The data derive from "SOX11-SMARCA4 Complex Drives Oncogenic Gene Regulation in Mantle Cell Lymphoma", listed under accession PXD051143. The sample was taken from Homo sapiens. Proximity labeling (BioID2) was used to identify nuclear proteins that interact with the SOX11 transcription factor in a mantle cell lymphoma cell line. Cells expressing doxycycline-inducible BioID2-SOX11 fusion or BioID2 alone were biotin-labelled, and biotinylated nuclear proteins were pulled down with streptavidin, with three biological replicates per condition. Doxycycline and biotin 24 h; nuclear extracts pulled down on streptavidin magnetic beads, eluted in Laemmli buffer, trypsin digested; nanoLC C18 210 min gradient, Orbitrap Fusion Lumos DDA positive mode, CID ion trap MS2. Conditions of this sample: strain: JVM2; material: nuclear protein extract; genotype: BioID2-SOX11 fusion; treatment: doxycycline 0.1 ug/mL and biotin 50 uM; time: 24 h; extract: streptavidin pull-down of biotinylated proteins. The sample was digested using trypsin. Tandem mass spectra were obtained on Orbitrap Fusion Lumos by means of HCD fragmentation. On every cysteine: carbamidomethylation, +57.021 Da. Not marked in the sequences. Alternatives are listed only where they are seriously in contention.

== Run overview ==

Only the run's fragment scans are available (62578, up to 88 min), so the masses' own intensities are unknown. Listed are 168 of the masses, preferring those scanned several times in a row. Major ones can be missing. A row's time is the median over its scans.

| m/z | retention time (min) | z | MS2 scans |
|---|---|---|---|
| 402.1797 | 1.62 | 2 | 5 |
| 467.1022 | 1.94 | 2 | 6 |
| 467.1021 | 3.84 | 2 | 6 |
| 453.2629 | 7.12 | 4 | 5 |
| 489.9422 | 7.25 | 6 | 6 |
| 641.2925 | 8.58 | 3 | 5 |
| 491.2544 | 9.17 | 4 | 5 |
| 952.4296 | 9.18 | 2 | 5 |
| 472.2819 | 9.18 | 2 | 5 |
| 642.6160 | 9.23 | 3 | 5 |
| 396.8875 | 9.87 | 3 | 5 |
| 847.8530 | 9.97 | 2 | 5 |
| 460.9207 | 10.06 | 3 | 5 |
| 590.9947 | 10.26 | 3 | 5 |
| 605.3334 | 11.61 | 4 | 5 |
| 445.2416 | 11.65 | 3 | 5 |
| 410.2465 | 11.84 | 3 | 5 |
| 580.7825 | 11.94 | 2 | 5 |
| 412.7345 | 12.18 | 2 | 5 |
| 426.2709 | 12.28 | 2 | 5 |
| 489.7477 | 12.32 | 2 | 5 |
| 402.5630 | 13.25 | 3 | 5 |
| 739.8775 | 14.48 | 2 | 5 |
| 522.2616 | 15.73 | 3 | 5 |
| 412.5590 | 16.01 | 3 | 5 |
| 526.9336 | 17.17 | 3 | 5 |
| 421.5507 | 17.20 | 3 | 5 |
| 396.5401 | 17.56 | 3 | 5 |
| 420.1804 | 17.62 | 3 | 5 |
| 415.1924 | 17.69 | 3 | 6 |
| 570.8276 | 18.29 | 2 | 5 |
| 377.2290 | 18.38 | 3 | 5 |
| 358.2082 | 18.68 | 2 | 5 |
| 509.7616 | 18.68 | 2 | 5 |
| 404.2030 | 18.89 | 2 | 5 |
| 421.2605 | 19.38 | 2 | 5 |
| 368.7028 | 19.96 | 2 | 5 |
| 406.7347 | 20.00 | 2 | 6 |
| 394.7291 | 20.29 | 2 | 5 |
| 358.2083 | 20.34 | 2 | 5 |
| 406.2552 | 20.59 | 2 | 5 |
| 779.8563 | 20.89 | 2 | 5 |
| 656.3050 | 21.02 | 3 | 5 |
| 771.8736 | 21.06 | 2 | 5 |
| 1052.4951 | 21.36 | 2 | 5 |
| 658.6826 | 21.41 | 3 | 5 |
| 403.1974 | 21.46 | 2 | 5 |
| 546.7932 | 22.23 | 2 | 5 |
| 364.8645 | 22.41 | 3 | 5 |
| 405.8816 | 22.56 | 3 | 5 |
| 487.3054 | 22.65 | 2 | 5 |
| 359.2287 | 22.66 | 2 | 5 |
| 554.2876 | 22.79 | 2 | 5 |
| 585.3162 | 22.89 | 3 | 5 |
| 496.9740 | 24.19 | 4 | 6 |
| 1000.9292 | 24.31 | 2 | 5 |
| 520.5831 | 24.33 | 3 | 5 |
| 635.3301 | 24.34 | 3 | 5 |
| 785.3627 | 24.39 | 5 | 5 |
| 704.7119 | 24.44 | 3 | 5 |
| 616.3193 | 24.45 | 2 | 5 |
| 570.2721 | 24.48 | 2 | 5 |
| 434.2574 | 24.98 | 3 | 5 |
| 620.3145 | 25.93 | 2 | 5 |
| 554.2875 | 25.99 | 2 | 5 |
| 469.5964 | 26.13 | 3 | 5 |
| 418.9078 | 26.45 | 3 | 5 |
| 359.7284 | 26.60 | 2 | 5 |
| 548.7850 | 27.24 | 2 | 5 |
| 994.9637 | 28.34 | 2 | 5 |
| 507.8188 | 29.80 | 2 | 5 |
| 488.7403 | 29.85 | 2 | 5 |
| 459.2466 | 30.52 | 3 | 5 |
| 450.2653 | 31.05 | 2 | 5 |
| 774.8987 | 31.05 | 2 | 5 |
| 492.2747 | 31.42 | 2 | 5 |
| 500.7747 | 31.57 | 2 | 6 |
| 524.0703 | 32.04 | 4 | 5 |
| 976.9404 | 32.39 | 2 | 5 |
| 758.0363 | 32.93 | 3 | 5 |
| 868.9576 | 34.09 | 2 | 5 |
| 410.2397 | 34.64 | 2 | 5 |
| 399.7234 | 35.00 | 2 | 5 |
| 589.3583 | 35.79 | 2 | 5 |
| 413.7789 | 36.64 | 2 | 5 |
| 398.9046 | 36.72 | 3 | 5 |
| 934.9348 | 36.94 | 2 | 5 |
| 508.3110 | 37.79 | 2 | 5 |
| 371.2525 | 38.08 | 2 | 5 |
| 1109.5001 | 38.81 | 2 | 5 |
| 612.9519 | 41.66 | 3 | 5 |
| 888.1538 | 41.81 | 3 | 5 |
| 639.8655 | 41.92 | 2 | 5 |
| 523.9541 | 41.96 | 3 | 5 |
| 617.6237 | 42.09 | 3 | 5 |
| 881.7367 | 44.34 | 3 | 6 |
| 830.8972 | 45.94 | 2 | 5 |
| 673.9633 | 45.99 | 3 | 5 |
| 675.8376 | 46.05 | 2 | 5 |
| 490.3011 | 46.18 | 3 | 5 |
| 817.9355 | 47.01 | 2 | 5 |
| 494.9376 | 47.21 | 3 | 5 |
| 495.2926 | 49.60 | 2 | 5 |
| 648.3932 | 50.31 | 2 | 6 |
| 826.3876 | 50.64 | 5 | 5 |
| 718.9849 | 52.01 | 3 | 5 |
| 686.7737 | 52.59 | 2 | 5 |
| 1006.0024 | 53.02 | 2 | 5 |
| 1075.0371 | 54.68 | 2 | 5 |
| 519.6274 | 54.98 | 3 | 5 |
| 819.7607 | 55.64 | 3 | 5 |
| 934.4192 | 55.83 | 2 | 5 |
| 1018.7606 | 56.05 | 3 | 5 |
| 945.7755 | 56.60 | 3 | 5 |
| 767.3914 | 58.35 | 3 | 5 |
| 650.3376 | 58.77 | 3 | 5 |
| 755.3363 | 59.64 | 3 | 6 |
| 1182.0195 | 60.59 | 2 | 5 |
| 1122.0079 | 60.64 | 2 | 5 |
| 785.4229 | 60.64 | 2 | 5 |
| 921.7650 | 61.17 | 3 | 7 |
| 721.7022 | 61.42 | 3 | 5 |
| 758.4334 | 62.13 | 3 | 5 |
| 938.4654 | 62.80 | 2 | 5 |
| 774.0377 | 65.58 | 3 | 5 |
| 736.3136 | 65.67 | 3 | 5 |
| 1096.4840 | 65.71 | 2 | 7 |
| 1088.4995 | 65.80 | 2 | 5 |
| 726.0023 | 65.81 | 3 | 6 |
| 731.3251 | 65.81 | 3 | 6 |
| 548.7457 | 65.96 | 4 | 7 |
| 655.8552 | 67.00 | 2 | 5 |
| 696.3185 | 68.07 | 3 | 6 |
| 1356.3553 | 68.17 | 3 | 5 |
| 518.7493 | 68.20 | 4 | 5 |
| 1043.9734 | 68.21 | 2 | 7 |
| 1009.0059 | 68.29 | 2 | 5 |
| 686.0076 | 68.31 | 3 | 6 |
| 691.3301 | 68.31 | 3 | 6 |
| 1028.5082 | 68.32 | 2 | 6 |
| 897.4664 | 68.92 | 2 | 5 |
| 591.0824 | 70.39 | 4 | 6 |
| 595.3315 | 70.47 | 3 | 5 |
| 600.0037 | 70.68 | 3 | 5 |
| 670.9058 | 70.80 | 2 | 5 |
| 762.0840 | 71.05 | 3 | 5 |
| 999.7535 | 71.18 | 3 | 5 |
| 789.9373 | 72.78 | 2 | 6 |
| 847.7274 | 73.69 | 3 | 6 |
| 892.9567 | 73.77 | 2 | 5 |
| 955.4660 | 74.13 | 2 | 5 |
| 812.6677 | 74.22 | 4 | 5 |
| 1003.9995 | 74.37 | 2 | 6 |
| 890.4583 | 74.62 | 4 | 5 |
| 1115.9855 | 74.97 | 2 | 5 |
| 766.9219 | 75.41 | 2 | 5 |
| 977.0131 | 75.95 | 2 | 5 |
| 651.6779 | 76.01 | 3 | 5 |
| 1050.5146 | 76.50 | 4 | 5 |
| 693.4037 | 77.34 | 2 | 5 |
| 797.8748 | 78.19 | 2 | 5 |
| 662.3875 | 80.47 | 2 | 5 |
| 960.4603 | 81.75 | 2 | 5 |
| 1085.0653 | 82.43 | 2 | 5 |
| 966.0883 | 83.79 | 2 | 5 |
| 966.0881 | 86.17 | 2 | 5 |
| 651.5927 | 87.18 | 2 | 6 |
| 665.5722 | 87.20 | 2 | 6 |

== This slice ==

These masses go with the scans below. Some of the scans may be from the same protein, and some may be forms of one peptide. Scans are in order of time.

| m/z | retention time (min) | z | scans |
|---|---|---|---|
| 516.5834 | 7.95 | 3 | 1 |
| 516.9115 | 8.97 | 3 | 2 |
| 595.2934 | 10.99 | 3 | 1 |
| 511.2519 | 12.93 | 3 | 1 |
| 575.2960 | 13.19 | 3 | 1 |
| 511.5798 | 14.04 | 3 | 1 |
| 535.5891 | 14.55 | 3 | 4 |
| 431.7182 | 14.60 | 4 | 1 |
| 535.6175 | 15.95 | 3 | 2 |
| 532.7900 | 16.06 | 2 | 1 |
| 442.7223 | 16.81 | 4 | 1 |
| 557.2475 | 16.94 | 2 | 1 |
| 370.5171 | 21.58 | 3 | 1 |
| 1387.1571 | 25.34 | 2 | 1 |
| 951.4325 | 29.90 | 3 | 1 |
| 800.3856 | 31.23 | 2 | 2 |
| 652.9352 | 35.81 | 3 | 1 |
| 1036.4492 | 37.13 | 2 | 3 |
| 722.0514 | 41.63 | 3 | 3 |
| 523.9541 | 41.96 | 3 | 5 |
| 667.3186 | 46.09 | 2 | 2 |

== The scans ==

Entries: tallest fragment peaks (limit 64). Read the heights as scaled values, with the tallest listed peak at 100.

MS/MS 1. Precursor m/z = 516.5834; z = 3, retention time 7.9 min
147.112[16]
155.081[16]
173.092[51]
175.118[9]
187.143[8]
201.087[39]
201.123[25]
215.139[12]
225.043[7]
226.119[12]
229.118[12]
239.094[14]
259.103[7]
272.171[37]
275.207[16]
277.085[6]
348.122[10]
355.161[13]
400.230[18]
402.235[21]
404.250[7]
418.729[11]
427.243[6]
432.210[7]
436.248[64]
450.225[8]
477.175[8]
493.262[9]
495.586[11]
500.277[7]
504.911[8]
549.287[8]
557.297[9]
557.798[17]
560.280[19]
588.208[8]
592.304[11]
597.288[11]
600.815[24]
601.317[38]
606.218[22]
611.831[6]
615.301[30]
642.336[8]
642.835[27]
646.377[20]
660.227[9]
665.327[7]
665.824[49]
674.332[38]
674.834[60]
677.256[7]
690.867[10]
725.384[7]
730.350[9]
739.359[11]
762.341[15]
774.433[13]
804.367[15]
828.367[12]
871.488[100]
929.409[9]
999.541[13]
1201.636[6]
ID: AEM(+15.99)SNGAPQELEKK (0.99)
From: Zinc finger protein Aiolos (IKZF3, Q9UKT9)
Fragment ions:
y7	871.488
y7 2+	436.248
y12 2+ iso1	674.834
a2	173.092
y12-NH3 2+	665.824
b2	201.087
y12 2+	674.332
y11 2+	600.815
b6	606.218
y5	646.377
y2	275.207
y1	147.112
y6	774.433
int. PQE	355.161
y9	999.541
int. PQ	226.119
y11-NH3 2+	592.304
int. PQELE	597.288
b3	348.122
y10 2+	557.297
b7-NH3	660.227
b6-H2O	588.208
y12-CH4SO 2+	642.336
y12-H2O 2+	665.327
y9 2+	500.277
y3	404.250
b7	677.256
int. PQELEK	725.384
int. SNG	259.103
y7-H2O 2+	427.243
int. EM(+15.99)	277.085

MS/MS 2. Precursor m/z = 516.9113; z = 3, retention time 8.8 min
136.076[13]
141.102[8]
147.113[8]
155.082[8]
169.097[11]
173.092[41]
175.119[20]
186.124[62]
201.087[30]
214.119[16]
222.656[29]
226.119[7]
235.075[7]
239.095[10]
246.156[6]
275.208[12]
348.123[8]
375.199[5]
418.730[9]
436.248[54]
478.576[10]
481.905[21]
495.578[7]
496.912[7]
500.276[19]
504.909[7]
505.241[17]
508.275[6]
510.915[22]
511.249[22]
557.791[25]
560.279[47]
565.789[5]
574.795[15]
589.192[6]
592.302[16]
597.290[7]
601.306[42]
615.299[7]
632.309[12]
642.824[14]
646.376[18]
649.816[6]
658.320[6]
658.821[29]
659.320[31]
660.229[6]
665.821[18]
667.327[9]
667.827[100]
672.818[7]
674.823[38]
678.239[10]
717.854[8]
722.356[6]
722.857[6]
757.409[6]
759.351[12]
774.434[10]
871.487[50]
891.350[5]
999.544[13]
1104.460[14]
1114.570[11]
Relative to scan 1, the neutral mass is about 0.98 Da heavier. Shared peaks include that scan's y1, y2, y5, y6, y7, y7 2+, y9 and y9 2+. Moved by the same mass, divided by the ion's charge: that scan's b7 to 678.239, y10 2+ to 557.791, y11 2+ to 601.306, y12 2+ to 674.823.
ID: AEM(+15.99)SN(+0.98)GAPQELEKK (0.99)
From: Zinc finger protein Aiolos (IKZF3, Q9UKT9)
Fragment ions:
y7 2+	436.248
y7	871.487
y11 2+	601.306
a2	173.092
y12 2+	674.823
b2	201.087
y10 2+	557.791
y9 2+	500.276
y12-H2O 2+	665.821
y5	646.376
y11-H2O 2+	592.302
y12-CH4SO 2+	642.824
y9	999.544
y2	275.208
y10	1114.570
int. AP	169.097
y6	774.434
b7	678.239
y1	147.113
b3	348.123
int. AP-CO	141.102
int. PQ	226.119
int. PQELE	597.290
int. M(+15.99)S	235.075
prec-CH4SO 3+	495.578
b7-H2O	660.229
y6-NH3	757.409
b6-H2O	589.192

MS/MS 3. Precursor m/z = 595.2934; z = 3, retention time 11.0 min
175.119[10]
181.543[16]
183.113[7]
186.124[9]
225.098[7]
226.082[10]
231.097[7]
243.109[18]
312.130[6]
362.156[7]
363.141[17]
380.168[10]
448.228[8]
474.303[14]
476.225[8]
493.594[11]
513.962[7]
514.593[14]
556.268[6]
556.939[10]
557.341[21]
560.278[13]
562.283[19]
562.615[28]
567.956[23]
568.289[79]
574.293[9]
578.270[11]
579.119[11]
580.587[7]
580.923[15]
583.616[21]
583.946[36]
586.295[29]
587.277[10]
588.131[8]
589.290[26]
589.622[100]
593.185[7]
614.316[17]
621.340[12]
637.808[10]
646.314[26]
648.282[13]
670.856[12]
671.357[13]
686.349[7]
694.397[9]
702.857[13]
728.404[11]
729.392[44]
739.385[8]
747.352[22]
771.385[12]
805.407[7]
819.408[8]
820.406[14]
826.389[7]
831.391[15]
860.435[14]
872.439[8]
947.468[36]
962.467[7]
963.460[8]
ID: QNHIYQQNHM(+15.99)VLSR (0.99)
From: Zinc finger protein Aiolos (IKZF3, Q9UKT9)
Fragment ions:
prec-NH3 3+	589.622
y10 2+	646.314
prec-H2O 3+	589.290
y5-CH4SO	557.341
b2	243.109
b3-NH3	363.141
y10-CH4SO 2+	614.316
y4	474.303
y12 3+	514.593
y11 2+	702.857
y11-CH4SO 2+ iso1	671.357
y5	621.340
y11-CH4SO 2+	670.856
y12 2+	771.385
y1	175.119
b2-NH3	226.082
b3	380.168
y6-CH4SO	694.397
y7	872.439
y12-CH4SO 2+	739.385
b4-NH3	476.225
y13-H2O 2+	819.408
b3-H2O	362.156
b2-H2O	225.098
y9-NH3 2+	556.268

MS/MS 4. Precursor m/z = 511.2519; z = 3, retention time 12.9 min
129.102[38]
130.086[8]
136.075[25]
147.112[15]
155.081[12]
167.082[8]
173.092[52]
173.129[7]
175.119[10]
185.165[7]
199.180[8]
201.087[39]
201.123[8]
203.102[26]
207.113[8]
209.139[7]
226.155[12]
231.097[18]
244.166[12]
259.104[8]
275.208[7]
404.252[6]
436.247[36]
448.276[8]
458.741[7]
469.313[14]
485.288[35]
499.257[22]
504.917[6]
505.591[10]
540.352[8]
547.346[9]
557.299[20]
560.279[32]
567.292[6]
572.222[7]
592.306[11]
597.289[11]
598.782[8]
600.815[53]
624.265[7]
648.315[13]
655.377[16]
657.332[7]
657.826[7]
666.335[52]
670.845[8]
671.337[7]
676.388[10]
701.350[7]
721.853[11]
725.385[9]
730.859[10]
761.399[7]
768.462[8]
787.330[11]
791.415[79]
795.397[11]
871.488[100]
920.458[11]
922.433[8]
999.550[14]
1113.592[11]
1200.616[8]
Compared with scan 1, this peptide measures about 15.99 Da lighter. The peaks in common include that scan's y1, y2, y3, y7, y7 2+, y9, y10 2+ and y11 2+. Moved by the same mass, divided by the ion's charge: that scan's y12 2+ to 666.335.
ID: AEMSNGAPQELEKK (0.99)
From: Zinc finger protein Aiolos (IKZF3, Q9UKT9)
Fragment ions:
y7	871.488
y11 2+	600.815
a2	173.092
y12 2+	666.335
b2	201.087
y1-H2O	129.102
y7 2+	436.247
y10 2+	557.299
y1	147.112
y9	999.550
int. PQELE	597.289
y11-NH3 2+	592.306
y10	1113.592
y13-H2O 2+	721.853
y13 2+	730.859
int. PQELEK	725.385
y1-NH3	130.086
int. SNG	259.104
y11	1200.616
y12-NH3 2+	657.826
y12-H2O 2+	657.332
y2	275.208
y3	404.252

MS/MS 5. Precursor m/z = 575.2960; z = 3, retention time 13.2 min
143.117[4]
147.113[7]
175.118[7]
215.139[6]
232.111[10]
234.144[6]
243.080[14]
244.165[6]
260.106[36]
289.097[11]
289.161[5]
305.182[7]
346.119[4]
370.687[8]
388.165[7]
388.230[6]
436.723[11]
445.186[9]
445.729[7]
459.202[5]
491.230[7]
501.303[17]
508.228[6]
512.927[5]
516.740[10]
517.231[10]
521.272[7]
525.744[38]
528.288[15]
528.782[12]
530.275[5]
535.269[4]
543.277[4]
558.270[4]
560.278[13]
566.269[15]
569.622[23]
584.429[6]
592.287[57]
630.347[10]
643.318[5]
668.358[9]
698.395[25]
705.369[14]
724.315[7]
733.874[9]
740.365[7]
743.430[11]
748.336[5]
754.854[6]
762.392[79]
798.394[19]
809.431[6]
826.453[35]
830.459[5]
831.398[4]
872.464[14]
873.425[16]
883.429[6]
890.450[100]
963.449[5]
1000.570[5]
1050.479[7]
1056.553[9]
ID: KEESSYKEIEPVASK (0.99)
From: Replication factor C subunit 1 (RFC1, P35251)
Fragment ions:
prec-NH3 3+	569.622
y14 2+	798.394
y5	501.303
y8	872.464
y7	743.430
y6	630.347
y13 2+	733.874
y1	147.113
b6	724.315
y3	305.182
b8 2+	491.230
y2	234.144
y9	1000.570
b8-H2O	963.449
Likely interfering peptide: VCQGIGM(+15.99)VNR/2 at m/z 575.28, with y1 175.118, b2 260.106, y2 289.161, b3 388.165, y3 388.230, b4 445.186, y4 535.269, b5 558.270, y5 592.287, y6 705.369, y7 762.392, y8 890.450, y9 1050.479

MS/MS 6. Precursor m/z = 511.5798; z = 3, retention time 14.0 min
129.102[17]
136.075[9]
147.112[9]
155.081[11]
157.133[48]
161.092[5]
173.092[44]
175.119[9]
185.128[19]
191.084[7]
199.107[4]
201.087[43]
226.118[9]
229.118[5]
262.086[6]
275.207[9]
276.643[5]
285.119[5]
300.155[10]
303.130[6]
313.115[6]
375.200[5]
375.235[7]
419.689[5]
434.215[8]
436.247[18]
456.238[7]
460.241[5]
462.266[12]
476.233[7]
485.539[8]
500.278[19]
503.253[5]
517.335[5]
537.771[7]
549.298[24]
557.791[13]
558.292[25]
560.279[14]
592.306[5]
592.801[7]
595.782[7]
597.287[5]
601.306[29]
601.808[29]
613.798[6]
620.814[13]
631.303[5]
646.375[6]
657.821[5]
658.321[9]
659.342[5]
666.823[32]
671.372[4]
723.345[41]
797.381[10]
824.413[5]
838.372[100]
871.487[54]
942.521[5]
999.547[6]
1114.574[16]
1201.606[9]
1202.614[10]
Relative to scan 4, the neutral mass is about 0.98 Da heavier. Shared peaks include scan 4's b2, y1, y2, y7, y7 2+ and y9. Moved by the same mass, divided by the ion's charge: that scan's y10 to 1114.574, y10 2+ to 557.791, y11 to 1201.606, y11 2+ to 601.306, y12 2+ to 666.823.
ID: AEMSN(+0.98)GAPQELEKK (0.99)
From: Zinc finger protein Aiolos (IKZF3, Q9UKT9)
Fragment ions:
y7	871.487
a2	173.092
b2	201.087
y12 2+	666.823
y11 2+ iso1	601.808
y11 2+	601.306
y9 2+	500.278
y7 2+	436.247
y1-H2O	129.102
y10	1114.574
y10 2+	557.791
y11 iso1	1202.614
y1	147.112
y2	275.207
int. GAP	226.118
y11	1201.606
y5	646.375
y9	999.547
y8	942.521
y12-H2O 2+	657.821
y11-H2O 2+	592.306
int. PQELE	597.287
y4	517.335

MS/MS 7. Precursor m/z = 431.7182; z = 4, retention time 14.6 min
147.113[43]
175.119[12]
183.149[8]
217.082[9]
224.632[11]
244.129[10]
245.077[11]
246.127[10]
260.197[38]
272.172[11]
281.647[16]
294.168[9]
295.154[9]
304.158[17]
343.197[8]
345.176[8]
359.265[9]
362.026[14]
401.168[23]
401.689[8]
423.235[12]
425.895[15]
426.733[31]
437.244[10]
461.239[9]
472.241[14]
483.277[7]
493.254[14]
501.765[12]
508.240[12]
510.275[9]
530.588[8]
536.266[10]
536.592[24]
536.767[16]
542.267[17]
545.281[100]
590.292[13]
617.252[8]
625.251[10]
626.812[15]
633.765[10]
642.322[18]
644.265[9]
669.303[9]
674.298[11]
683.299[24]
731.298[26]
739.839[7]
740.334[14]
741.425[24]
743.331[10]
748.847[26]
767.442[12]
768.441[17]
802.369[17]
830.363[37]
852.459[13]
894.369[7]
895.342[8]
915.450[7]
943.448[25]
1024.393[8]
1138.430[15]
ID: VKDEYSERDENVLK (0.99)
From: Zinc finger protein Aiolos (IKZF3, Q9UKT9)
Fragment ions:
y9 2+	545.281
y1	147.113
y2	260.197
y12 2+	748.847
b11 2+	683.299
y13 3+	542.267
y9-NH3 2+	536.767
y10 2+	626.812
y12-NH3 2+	740.334
b4	472.241
y8-NH3 2+	493.254
y8 2+	501.765
b11-H2O 2+	674.298
y7 2+	437.244
y3	359.265
b3	343.197
y12-H2O 2+	739.839

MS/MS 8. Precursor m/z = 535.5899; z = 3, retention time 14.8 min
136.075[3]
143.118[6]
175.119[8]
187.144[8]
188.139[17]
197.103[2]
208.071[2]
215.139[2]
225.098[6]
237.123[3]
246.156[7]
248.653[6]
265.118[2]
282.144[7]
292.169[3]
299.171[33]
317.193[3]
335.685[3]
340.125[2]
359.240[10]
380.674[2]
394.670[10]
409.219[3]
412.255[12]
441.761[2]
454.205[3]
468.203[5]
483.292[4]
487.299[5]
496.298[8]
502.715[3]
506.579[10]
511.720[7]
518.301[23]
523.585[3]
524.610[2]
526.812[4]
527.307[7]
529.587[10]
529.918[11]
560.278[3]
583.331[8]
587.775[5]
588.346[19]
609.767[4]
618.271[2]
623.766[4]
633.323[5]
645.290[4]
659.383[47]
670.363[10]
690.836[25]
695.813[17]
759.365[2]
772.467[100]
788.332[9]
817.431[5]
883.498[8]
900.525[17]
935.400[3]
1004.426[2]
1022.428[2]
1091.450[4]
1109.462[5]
ID: SHDRYEFSSHIAR (0.99)
From: Zinc finger protein Aiolos (IKZF3, Q9UKT9)
Fragment ions:
y11 2+	690.836
prec-NH3 3+	529.918
y6	670.363
b6 2+	394.670
y3	359.240
prec-H2O 3+	529.587
y12 3+	506.579
b6	788.332
y5	583.331
y4	496.298
y1	175.119
y2	246.156
b8 2+	511.720
b2	225.098
y4 2+	248.653
y10 2+	633.323
b9	1109.462
b7 2+	468.203
y7	817.431
b9-H2O	1091.450
b10 2+	623.766
b7	935.400
b8-H2O 2+	502.715
y5 2+	292.169
y6 2+	335.685
imm Y	136.075
y7 2+	409.219
b8	1022.428
b8-H2O	1004.426
b3	340.125
a2	197.103
y12 2+	759.365

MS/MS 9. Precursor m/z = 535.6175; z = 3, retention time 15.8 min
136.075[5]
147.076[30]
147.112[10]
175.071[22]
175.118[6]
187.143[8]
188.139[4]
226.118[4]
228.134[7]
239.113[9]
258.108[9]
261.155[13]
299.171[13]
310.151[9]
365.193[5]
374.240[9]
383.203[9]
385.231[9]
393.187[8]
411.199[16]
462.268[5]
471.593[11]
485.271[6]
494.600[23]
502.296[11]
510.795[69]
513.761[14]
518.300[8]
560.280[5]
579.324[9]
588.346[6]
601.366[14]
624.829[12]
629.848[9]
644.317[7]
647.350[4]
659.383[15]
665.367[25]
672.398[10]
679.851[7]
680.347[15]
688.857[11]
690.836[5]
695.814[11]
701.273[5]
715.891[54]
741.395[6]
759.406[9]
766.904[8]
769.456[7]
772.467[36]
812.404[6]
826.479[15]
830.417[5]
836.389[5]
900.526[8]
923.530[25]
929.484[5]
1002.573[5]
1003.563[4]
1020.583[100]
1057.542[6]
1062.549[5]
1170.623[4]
ID: SSTATHPPGPAVQLNK (0.99)
From: Ribosomal RNA processing protein 1 homolog B (RRP1B, Q14684)
Fragment ions:
y10	1020.583
y10 2+	510.795
y14 2+	715.891
a2	147.076
y13 2+	665.367
y9	923.530
b2	175.071
int. TATH	411.199
y8	826.479
y5	601.366
int. AVQ	299.171
y2	261.155
y4	502.296
y1	147.112
y6	672.398
y11 2+	579.324
y12 2+	629.848
y3	374.240
y7 2+	385.231
int. TH	239.113
int. ATH	310.151
y15 2+	759.406
b3-H2O	258.108
y7	769.456
int. VQ	228.134
y4-NH3	485.271
y9 2+	462.268
b9	836.389
int. GPA	226.118
y10-NH3	1003.563

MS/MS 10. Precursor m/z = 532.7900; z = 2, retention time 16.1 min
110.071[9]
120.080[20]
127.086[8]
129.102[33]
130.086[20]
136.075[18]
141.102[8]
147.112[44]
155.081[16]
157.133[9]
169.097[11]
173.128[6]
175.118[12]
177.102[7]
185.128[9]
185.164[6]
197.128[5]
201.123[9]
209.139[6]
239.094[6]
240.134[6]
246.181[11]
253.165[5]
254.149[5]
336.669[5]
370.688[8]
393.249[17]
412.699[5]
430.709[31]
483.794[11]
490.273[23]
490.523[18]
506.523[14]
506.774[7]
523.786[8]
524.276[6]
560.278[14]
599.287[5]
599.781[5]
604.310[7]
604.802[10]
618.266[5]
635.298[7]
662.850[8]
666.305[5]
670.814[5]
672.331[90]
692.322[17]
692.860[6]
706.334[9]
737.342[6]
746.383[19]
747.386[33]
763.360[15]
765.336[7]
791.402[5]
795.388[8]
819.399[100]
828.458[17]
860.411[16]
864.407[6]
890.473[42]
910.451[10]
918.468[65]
ID: LRAESDFVK (0.99)
From: Ribosomal RNA processing protein 1 homolog B (RRP1B, Q14684)
Fragment ions:
b7	819.399
b6	672.331
b8	918.468
y1	147.112
a8	890.473
y1-H2O	129.102
imm F	120.080
y1-NH3	130.086
y3	393.249
y2	246.181
y6-H2O	706.334
y7	795.388
prec-H2O 2+	523.786
prec-NH3 2+	524.276
a7	791.402
b6 2+	336.669
b2-NH3	253.165

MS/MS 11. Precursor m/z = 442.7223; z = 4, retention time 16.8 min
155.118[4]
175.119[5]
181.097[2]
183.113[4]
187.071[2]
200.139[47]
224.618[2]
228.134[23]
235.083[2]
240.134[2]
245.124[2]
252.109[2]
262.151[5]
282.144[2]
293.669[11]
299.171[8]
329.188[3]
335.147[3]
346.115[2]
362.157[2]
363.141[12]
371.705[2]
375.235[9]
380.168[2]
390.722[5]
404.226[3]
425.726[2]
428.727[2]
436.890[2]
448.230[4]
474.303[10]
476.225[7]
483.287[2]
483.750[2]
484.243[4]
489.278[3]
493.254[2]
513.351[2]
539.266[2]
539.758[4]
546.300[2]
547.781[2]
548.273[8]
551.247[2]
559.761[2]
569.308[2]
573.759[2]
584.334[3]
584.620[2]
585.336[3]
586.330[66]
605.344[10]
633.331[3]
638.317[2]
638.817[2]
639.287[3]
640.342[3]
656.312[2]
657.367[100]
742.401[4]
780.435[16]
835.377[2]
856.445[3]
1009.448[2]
Compared with scan 3, the neutral mass is about 16.00 Da lighter. Shared peaks include that scan's b3, y1 and y4. Shifted by that mass, divided by the ion's charge: scan 3's y5 to 605.344, y7 to 856.445, y10 2+ to 638.317.
ID: QNHIYQQNHMVLSR (0.99)
From: Zinc finger protein Aiolos (IKZF3, Q9UKT9)
Fragment ions:
b3-NH3	363.141
y5	605.344
y4	474.303
y3	375.235
y9-NH3 2+	548.273
b4-NH3	476.225
y1	175.119
y2	262.151
y8-NH3 2+	484.243
y6	742.401
y7	856.445
b5-NH3	639.287
y8-H2O 2+	483.750
b3-H2O	362.157
y10 2+ iso1	638.817
b5	656.312
b3	380.168
y6 2+	371.705
y10 2+	638.317
b8-NH3	1009.448
y9-H2O 2+	547.781
y7 2+	428.727
b9-NH3 2+	573.759
y2-NH3	245.124
b4	493.254
Likely interfering peptide: NIAPNISR/2 at m/z 442.75, with b2 228.134, b3 299.171, y4 489.278, y5 586.330, y6 657.367

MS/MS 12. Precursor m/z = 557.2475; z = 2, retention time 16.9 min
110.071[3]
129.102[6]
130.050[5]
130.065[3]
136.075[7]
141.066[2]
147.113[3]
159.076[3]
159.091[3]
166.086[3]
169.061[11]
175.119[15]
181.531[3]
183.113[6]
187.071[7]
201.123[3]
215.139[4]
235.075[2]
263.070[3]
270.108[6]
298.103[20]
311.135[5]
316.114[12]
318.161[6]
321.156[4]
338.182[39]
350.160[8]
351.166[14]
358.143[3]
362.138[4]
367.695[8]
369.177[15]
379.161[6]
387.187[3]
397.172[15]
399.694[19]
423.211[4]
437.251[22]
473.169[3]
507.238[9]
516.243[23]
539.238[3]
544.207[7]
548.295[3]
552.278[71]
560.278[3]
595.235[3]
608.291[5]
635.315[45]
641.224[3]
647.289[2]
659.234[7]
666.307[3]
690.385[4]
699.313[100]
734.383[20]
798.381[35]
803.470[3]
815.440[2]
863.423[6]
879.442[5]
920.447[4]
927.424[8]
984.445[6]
ID: EGEVM(+15.99)DVYR (0.99)
From: Zinc finger protein Aiolos (IKZF3, Q9UKT9)
Fragment ions:
y5	699.313
y4	552.278
y5-CH4SO	635.315
y2	338.182
y6	798.381
y3	437.251
b3-H2O	298.103
y6-CH4SO	734.383
y6 2+	399.694
y1	175.119
b4-H2O	397.172
b3	316.114
b2-H2O	169.061
y6-CH4SO 2+	367.695
y5 2+	350.160
y7	927.424
b2	187.071
imm Y	136.075
b6-H2O	659.234
b5-H2O	544.207
y8	984.445
y7-CH4SO	863.423
y5-CH4SO 2+	318.161
y2-NH3	321.156
int. VM(+15.99)D	362.138
y8-CH4SO	920.447
int. M(+15.99)D	263.070
a2	159.076
int. M(+15.99)D-CO	235.075

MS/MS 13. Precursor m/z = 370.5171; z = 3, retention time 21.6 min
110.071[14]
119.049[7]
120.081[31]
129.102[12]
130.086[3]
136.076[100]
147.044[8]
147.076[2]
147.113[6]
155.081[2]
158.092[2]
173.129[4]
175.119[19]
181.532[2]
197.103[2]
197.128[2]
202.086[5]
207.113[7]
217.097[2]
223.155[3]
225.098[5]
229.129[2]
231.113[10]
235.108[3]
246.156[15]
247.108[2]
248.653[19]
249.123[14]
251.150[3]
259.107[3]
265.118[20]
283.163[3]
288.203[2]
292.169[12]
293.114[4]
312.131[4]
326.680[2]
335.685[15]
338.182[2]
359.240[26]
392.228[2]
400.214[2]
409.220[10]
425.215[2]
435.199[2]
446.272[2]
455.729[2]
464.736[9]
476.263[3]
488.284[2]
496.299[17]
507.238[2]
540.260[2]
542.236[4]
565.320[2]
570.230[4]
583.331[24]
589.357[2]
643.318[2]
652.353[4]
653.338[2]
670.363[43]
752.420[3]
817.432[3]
Relative to scan 8, this peptide measures about 495.22 Da lighter. The peaks in common include that scan's y4, y4 2+, y5, y5 2+, y6, y6 2+, y7 and y7 2+. Shifted by that mass: scan 8's b6 to 293.114 (b2 here).
ID: YEFSSHIAR (0.99)
From: Zinc finger protein Aiolos (IKZF3, Q9UKT9)
Fragment ions:
imm Y	136.076
y6	670.363
imm F	120.081
y3	359.240
y5	583.331
a2	265.118
y4 2+	248.653
y1	175.119
y4	496.299
y6 2+	335.685
y2	246.156
imm H	110.071
y5 2+	292.169
y7 2+	409.220
y8-H2O 2+	464.736
int. FS-CO	207.113
int. SH	225.098
int. SSH	312.131
y6-H2O	652.353
b2	293.114
y7	817.432
int. FS	235.108
y5-H2O 2+	283.163
int. HI-CO	223.155
int. HI	251.150
int. SHI	338.182
y6-NH3	653.338
y6-H2O 2+	326.680
y7-H2O 2+	400.214
y5-H2O	565.320
y1-NH3	158.092
int. FS-H2O	217.097
int. SSHI	425.215
y2-NH3	229.129
int. SH-CO	197.103

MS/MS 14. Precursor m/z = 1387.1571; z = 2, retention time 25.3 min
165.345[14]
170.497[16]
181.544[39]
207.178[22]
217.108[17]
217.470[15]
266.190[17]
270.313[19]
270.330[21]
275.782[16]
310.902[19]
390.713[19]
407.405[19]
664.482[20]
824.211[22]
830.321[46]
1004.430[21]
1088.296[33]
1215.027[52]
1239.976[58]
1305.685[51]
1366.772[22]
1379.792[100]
ID: not identified

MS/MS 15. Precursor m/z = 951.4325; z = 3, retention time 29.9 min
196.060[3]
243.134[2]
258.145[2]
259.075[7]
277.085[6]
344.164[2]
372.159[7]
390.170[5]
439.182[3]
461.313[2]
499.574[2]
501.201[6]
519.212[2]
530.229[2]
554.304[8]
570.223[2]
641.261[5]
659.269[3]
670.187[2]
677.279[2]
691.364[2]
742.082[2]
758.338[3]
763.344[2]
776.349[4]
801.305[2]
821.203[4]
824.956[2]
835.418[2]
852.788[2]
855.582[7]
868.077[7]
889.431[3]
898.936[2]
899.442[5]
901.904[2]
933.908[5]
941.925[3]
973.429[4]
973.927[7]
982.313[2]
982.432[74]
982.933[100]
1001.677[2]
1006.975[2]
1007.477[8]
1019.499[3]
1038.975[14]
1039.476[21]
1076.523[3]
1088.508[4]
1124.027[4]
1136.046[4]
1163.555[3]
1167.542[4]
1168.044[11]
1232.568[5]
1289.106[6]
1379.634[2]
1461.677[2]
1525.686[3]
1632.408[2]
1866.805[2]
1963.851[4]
ID: EM(+15.99)LESAVLPPEDM(+15.99)SQSGPSGSHPQGPR (0.99)
From: Ribosomal RNA processing protein 1 homolog B (RRP1B, Q14684)
Fragment ions:
y19 2+ iso1	982.933
y19 2+	982.432
y20 2+ iso1	1039.476
y20 2+	1038.975
y5	554.304
b3-H2O	372.159
y19-NH3 2+	973.927
b2-H2O	259.075
b4-H2O	501.201
b2	277.085
b3	390.170
y18 2+	933.908
y21 2+	1088.508
y19-H2O 2+	973.429
b7	776.349
y19	1963.851
y22 2+	1124.027
y23 2+	1167.542
b7-H2O	758.338
y12	1163.555
b6-H2O	659.269
y11	1076.523
y10	1019.499
int. PPED	439.182
b8	889.431
y15	1525.686
y20-CH4SO 2+	1006.975
int. LE	243.134
y18	1866.805
b4	519.212
y6	691.364
int. SAV	258.145
y15 2+	763.344
y18-CH4SO 2+	901.904
b6	677.279
y8	835.418
y15-CH4SO	1461.677

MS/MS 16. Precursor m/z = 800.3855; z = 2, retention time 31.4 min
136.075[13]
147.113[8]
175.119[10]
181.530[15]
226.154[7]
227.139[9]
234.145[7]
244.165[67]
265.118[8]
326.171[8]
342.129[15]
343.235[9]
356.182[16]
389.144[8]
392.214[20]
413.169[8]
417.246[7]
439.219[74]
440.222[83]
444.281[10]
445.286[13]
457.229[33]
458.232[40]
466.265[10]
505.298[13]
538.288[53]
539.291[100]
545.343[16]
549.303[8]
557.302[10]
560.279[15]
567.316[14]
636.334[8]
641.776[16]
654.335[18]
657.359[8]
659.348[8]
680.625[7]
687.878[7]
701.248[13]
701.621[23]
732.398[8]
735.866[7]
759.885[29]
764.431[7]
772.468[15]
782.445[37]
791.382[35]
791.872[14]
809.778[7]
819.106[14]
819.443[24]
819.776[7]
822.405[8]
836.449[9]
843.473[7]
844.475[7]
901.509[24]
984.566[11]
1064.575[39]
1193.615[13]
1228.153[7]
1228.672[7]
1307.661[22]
ID: EYNEYENIKLER (0.99)
From: Zinc finger protein Aiolos (IKZF3, Q9UKT9)
Fragment ions:
y8	1064.575
prec-H2O 2+	791.382
y7	901.509
y10	1307.661
y10 2+	654.335
y4	545.343
y6	772.468
prec-NH3 2+	791.872
imm Y	136.075
y9	1193.615
y1	175.119
a2	265.118
b3-H2O	389.144
y11 2+	735.866
y3	417.246

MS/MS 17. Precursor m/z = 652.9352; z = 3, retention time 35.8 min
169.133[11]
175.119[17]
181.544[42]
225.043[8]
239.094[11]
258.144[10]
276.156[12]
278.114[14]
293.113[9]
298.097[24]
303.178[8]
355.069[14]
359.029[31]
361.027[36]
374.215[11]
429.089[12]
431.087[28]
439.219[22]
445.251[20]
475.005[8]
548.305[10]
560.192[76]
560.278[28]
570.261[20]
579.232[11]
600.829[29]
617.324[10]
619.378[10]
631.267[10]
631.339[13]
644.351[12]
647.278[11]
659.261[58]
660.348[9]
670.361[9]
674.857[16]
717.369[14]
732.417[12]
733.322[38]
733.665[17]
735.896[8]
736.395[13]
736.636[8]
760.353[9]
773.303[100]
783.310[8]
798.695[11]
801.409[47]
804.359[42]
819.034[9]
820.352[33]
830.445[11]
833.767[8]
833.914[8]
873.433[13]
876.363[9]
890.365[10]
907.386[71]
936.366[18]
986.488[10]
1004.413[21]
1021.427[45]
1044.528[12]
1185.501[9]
ID: HCFDVNYNSSYMYEK (0.99)
From: Zinc finger protein Aiolos (IKZF3, Q9UKT9)
Fragment ions:
b6	773.303
b4	560.192
y7	907.386
b5	659.261
y8	1021.427
y5	733.322
y6	820.352
b2	298.097
y3	439.219
y4	570.261
b7	936.366
int. NY	278.114
y2	276.156
y7-NH3	890.365
a5	631.267
y2-H2O	258.144
int. YE	293.113

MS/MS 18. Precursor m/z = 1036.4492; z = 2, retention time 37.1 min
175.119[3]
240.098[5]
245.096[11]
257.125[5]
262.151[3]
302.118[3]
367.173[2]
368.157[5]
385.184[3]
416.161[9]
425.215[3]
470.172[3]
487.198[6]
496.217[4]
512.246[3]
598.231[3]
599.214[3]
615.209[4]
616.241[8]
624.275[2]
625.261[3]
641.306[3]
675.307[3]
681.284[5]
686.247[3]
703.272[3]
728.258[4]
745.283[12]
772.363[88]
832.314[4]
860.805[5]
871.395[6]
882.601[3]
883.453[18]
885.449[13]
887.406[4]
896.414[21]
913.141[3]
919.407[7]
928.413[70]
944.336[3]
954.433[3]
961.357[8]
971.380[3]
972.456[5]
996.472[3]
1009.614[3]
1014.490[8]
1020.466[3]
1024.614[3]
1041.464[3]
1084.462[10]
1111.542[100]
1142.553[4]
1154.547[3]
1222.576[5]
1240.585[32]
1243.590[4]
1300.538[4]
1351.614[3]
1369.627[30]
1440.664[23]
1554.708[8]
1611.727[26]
ID: SEPM(+15.99)GNAEEPEIPYSYSR (0.99)
From: Zinc finger protein Aiolos (IKZF3, Q9UKT9)
Fragment ions:
y9	1111.542
y6	772.363
y16 2+	928.413
y10	1240.585
y11	1369.627
y14	1611.727
y12	1440.664
y16-CH4SO 2+	896.414
y7	885.449
int. PM(+15.99)	245.096
int. PM(+15.99)GN	416.161
y13	1554.708
int. PM(+15.99)GNAE	616.241
b9	961.357
y8	1014.490
y16-H2O 2+	919.407
int. PM(+15.99)GNA	487.198
y10-H2O	1222.576
b12	1300.538
b6-NH3	615.209
b8	832.314
y4	512.246
y3	425.215
int. PM(+15.99)G	302.118
y11-H2O	1351.614
y8-H2O	996.472
y2	262.151
y5	675.307
y1	175.119
b7-NH3	686.247
b7	703.272
b9-NH3	944.336

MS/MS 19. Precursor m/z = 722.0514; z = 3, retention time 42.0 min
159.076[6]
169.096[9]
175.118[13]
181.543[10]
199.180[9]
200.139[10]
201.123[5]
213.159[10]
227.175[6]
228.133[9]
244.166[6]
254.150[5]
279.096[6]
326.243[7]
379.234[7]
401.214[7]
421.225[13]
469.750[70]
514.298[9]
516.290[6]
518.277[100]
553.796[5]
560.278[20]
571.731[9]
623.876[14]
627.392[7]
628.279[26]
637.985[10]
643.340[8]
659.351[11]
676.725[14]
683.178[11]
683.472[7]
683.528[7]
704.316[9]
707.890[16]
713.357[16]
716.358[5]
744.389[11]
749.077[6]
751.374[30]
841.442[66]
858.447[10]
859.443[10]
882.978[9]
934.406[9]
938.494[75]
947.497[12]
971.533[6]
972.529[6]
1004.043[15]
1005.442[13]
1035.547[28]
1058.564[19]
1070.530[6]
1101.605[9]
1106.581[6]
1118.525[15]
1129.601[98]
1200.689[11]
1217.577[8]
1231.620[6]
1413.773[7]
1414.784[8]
ID: ASLENVHPPIAPPPTEIPER (0.99)
From: E3 ubiquitin-protein ligase Hakai (CBLL1, Q75N03)
Fragment ions:
y9 2+	518.277
b11	1129.601
y8	938.494
y8 2+	469.750
y7	841.442
b7	751.374
y9	1035.547
b10	1058.564
y7 2+	421.225
y1	175.118
y6	744.389
y4	514.298
a11	1101.605
int. AP	169.096
y5	643.340
y13 iso1	1414.784
y13	1413.773
y3	401.214
int. PPIA	379.234
a3	244.166
b2	159.076
y10	1106.581
y10 2+	553.796
b3-H2O	254.150
int. SL	201.123

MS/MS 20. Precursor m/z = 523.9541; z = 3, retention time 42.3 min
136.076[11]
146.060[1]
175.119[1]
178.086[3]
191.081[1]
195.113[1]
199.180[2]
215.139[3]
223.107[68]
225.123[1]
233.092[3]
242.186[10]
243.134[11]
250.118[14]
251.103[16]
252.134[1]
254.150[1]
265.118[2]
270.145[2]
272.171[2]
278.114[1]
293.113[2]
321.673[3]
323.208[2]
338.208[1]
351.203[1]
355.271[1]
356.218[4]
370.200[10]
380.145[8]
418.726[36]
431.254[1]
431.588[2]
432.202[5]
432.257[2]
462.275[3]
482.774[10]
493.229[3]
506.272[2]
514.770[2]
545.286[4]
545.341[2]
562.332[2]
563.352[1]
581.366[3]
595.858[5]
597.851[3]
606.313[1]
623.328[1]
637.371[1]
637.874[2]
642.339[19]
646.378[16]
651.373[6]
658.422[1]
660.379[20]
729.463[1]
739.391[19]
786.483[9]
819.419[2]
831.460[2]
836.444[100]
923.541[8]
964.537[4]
ID: SYELLKPPPICPR (0.99)
From: Zinc finger protein Aiolos (IKZF3, Q9UKT9)
Fragment ions:
y7	836.444
a2	223.107
y7 2+	418.726
y11 2+	660.379
y5	642.339
y6	739.391
b2	251.103
int. EL	243.134
imm Y	136.076
y8 2+	482.774
y6 2+	370.200
int. LK	242.186
b3	380.145
y11-H2O 2+	651.373
y3	432.202
y10 2+	595.858
y4	545.286
y8	964.537
int. ELL	356.218
b2-H2O	233.092
y5 2+	321.673
b4	493.229
int. EL-CO	215.139
int. YE	293.113
y7-NH3	819.419
int. YE-CO	265.118
b7	831.460
y2	272.171
int. KPP	323.208
int. PP	195.113
b5	606.313
int. EL-H2O	225.123
int. ELL-H2O	338.208
y1	175.119
int. LLK	355.271

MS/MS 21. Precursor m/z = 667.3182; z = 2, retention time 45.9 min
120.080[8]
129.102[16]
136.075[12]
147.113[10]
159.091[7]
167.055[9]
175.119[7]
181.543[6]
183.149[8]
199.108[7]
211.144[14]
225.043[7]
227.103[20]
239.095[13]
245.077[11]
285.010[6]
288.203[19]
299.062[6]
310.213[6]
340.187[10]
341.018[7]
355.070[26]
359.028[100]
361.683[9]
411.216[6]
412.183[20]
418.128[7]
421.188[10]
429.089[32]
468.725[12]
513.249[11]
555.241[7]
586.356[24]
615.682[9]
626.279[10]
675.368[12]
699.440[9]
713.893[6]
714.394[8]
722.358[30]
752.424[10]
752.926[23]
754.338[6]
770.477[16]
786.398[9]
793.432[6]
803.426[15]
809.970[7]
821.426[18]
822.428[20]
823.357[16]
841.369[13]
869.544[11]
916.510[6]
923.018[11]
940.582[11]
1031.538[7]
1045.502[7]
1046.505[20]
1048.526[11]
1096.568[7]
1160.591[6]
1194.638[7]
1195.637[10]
ID: (+42.01)-MEDIQTNAELK (0.90)
From: Zinc finger protein Aiolos (IKZF3, Q9UKT9)
Fragment ions:
y1-H2O	129.102
y7	803.426
y6	675.368
y1	147.113
y7-NH3	786.398
y9	1031.538
b3	418.128
y8	916.510

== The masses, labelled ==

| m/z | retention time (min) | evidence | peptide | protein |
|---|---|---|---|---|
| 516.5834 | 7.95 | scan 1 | AEM(+15.99)SNGAPQELEKK | IKZF3 |
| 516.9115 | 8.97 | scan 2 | AEM(+15.99)SN(+0.98)GAPQELEKK | IKZF3 |
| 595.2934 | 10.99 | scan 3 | QNHIYQQNHM(+15.99)VLSR | IKZF3 |
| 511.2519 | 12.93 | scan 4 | AEMSNGAPQELEKK | IKZF3 |
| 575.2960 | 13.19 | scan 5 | KEESSYKEIEPVASK | RFC1 |
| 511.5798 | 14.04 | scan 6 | AEMSN(+0.98)GAPQELEKK | IKZF3 |
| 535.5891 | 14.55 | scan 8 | SHDRYEFSSHIAR | IKZF3 |
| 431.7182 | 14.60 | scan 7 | VKDEYSERDENVLK | IKZF3 |
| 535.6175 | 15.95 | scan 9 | SSTATHPPGPAVQLNK | RRP1B |
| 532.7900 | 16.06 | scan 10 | LRAESDFVK | RRP1B |
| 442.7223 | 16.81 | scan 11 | QNHIYQQNHMVLSR | IKZF3 |
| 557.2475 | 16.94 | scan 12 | EGEVM(+15.99)DVYR | IKZF3 |
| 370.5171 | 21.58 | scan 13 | YEFSSHIAR | IKZF3 |
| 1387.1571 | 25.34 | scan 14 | no label | - |
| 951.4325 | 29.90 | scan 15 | EM(+15.99)LESAVLPPEDM(+15.99)SQSGPSGSHPQGPR | RRP1B |
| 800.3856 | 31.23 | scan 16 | EYNEYENIKLER | IKZF3 |
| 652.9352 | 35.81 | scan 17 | HCFDVNYNSSYMYEK | IKZF3 |
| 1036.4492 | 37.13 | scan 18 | SEPM(+15.99)GNAEEPEIPYSYSR | IKZF3 |
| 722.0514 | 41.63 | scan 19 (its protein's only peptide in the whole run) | ASLENVHPPIAPPPTEIPER | CBLL1 (rests on one peptide) |
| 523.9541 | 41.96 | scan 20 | SYELLKPPPICPR | IKZF3 |
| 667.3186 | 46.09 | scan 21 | (+42.01)-MEDIQTNAELK | IKZF3 |

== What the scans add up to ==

- Scans 1, 2, 3, 4, 6, 7, 8, 11, 12, 13, 16, 17, 18, 20 and 21: 11 peptides of Zinc finger protein Aiolos (IKZF3, Q9UKT9). These scans cover residues 1-11, 60-103, 280-294, 349-362, 397-410, 424-436, 445-453 and 489-501 of its 509 residues.
- Scans 9, 10 and 15: 3 peptides of Ribosomal RNA processing protein 1 homolog B (RRP1B, Q14684). These scans cover residues 485-511, 636-644 and 661-676 of its 758 residues.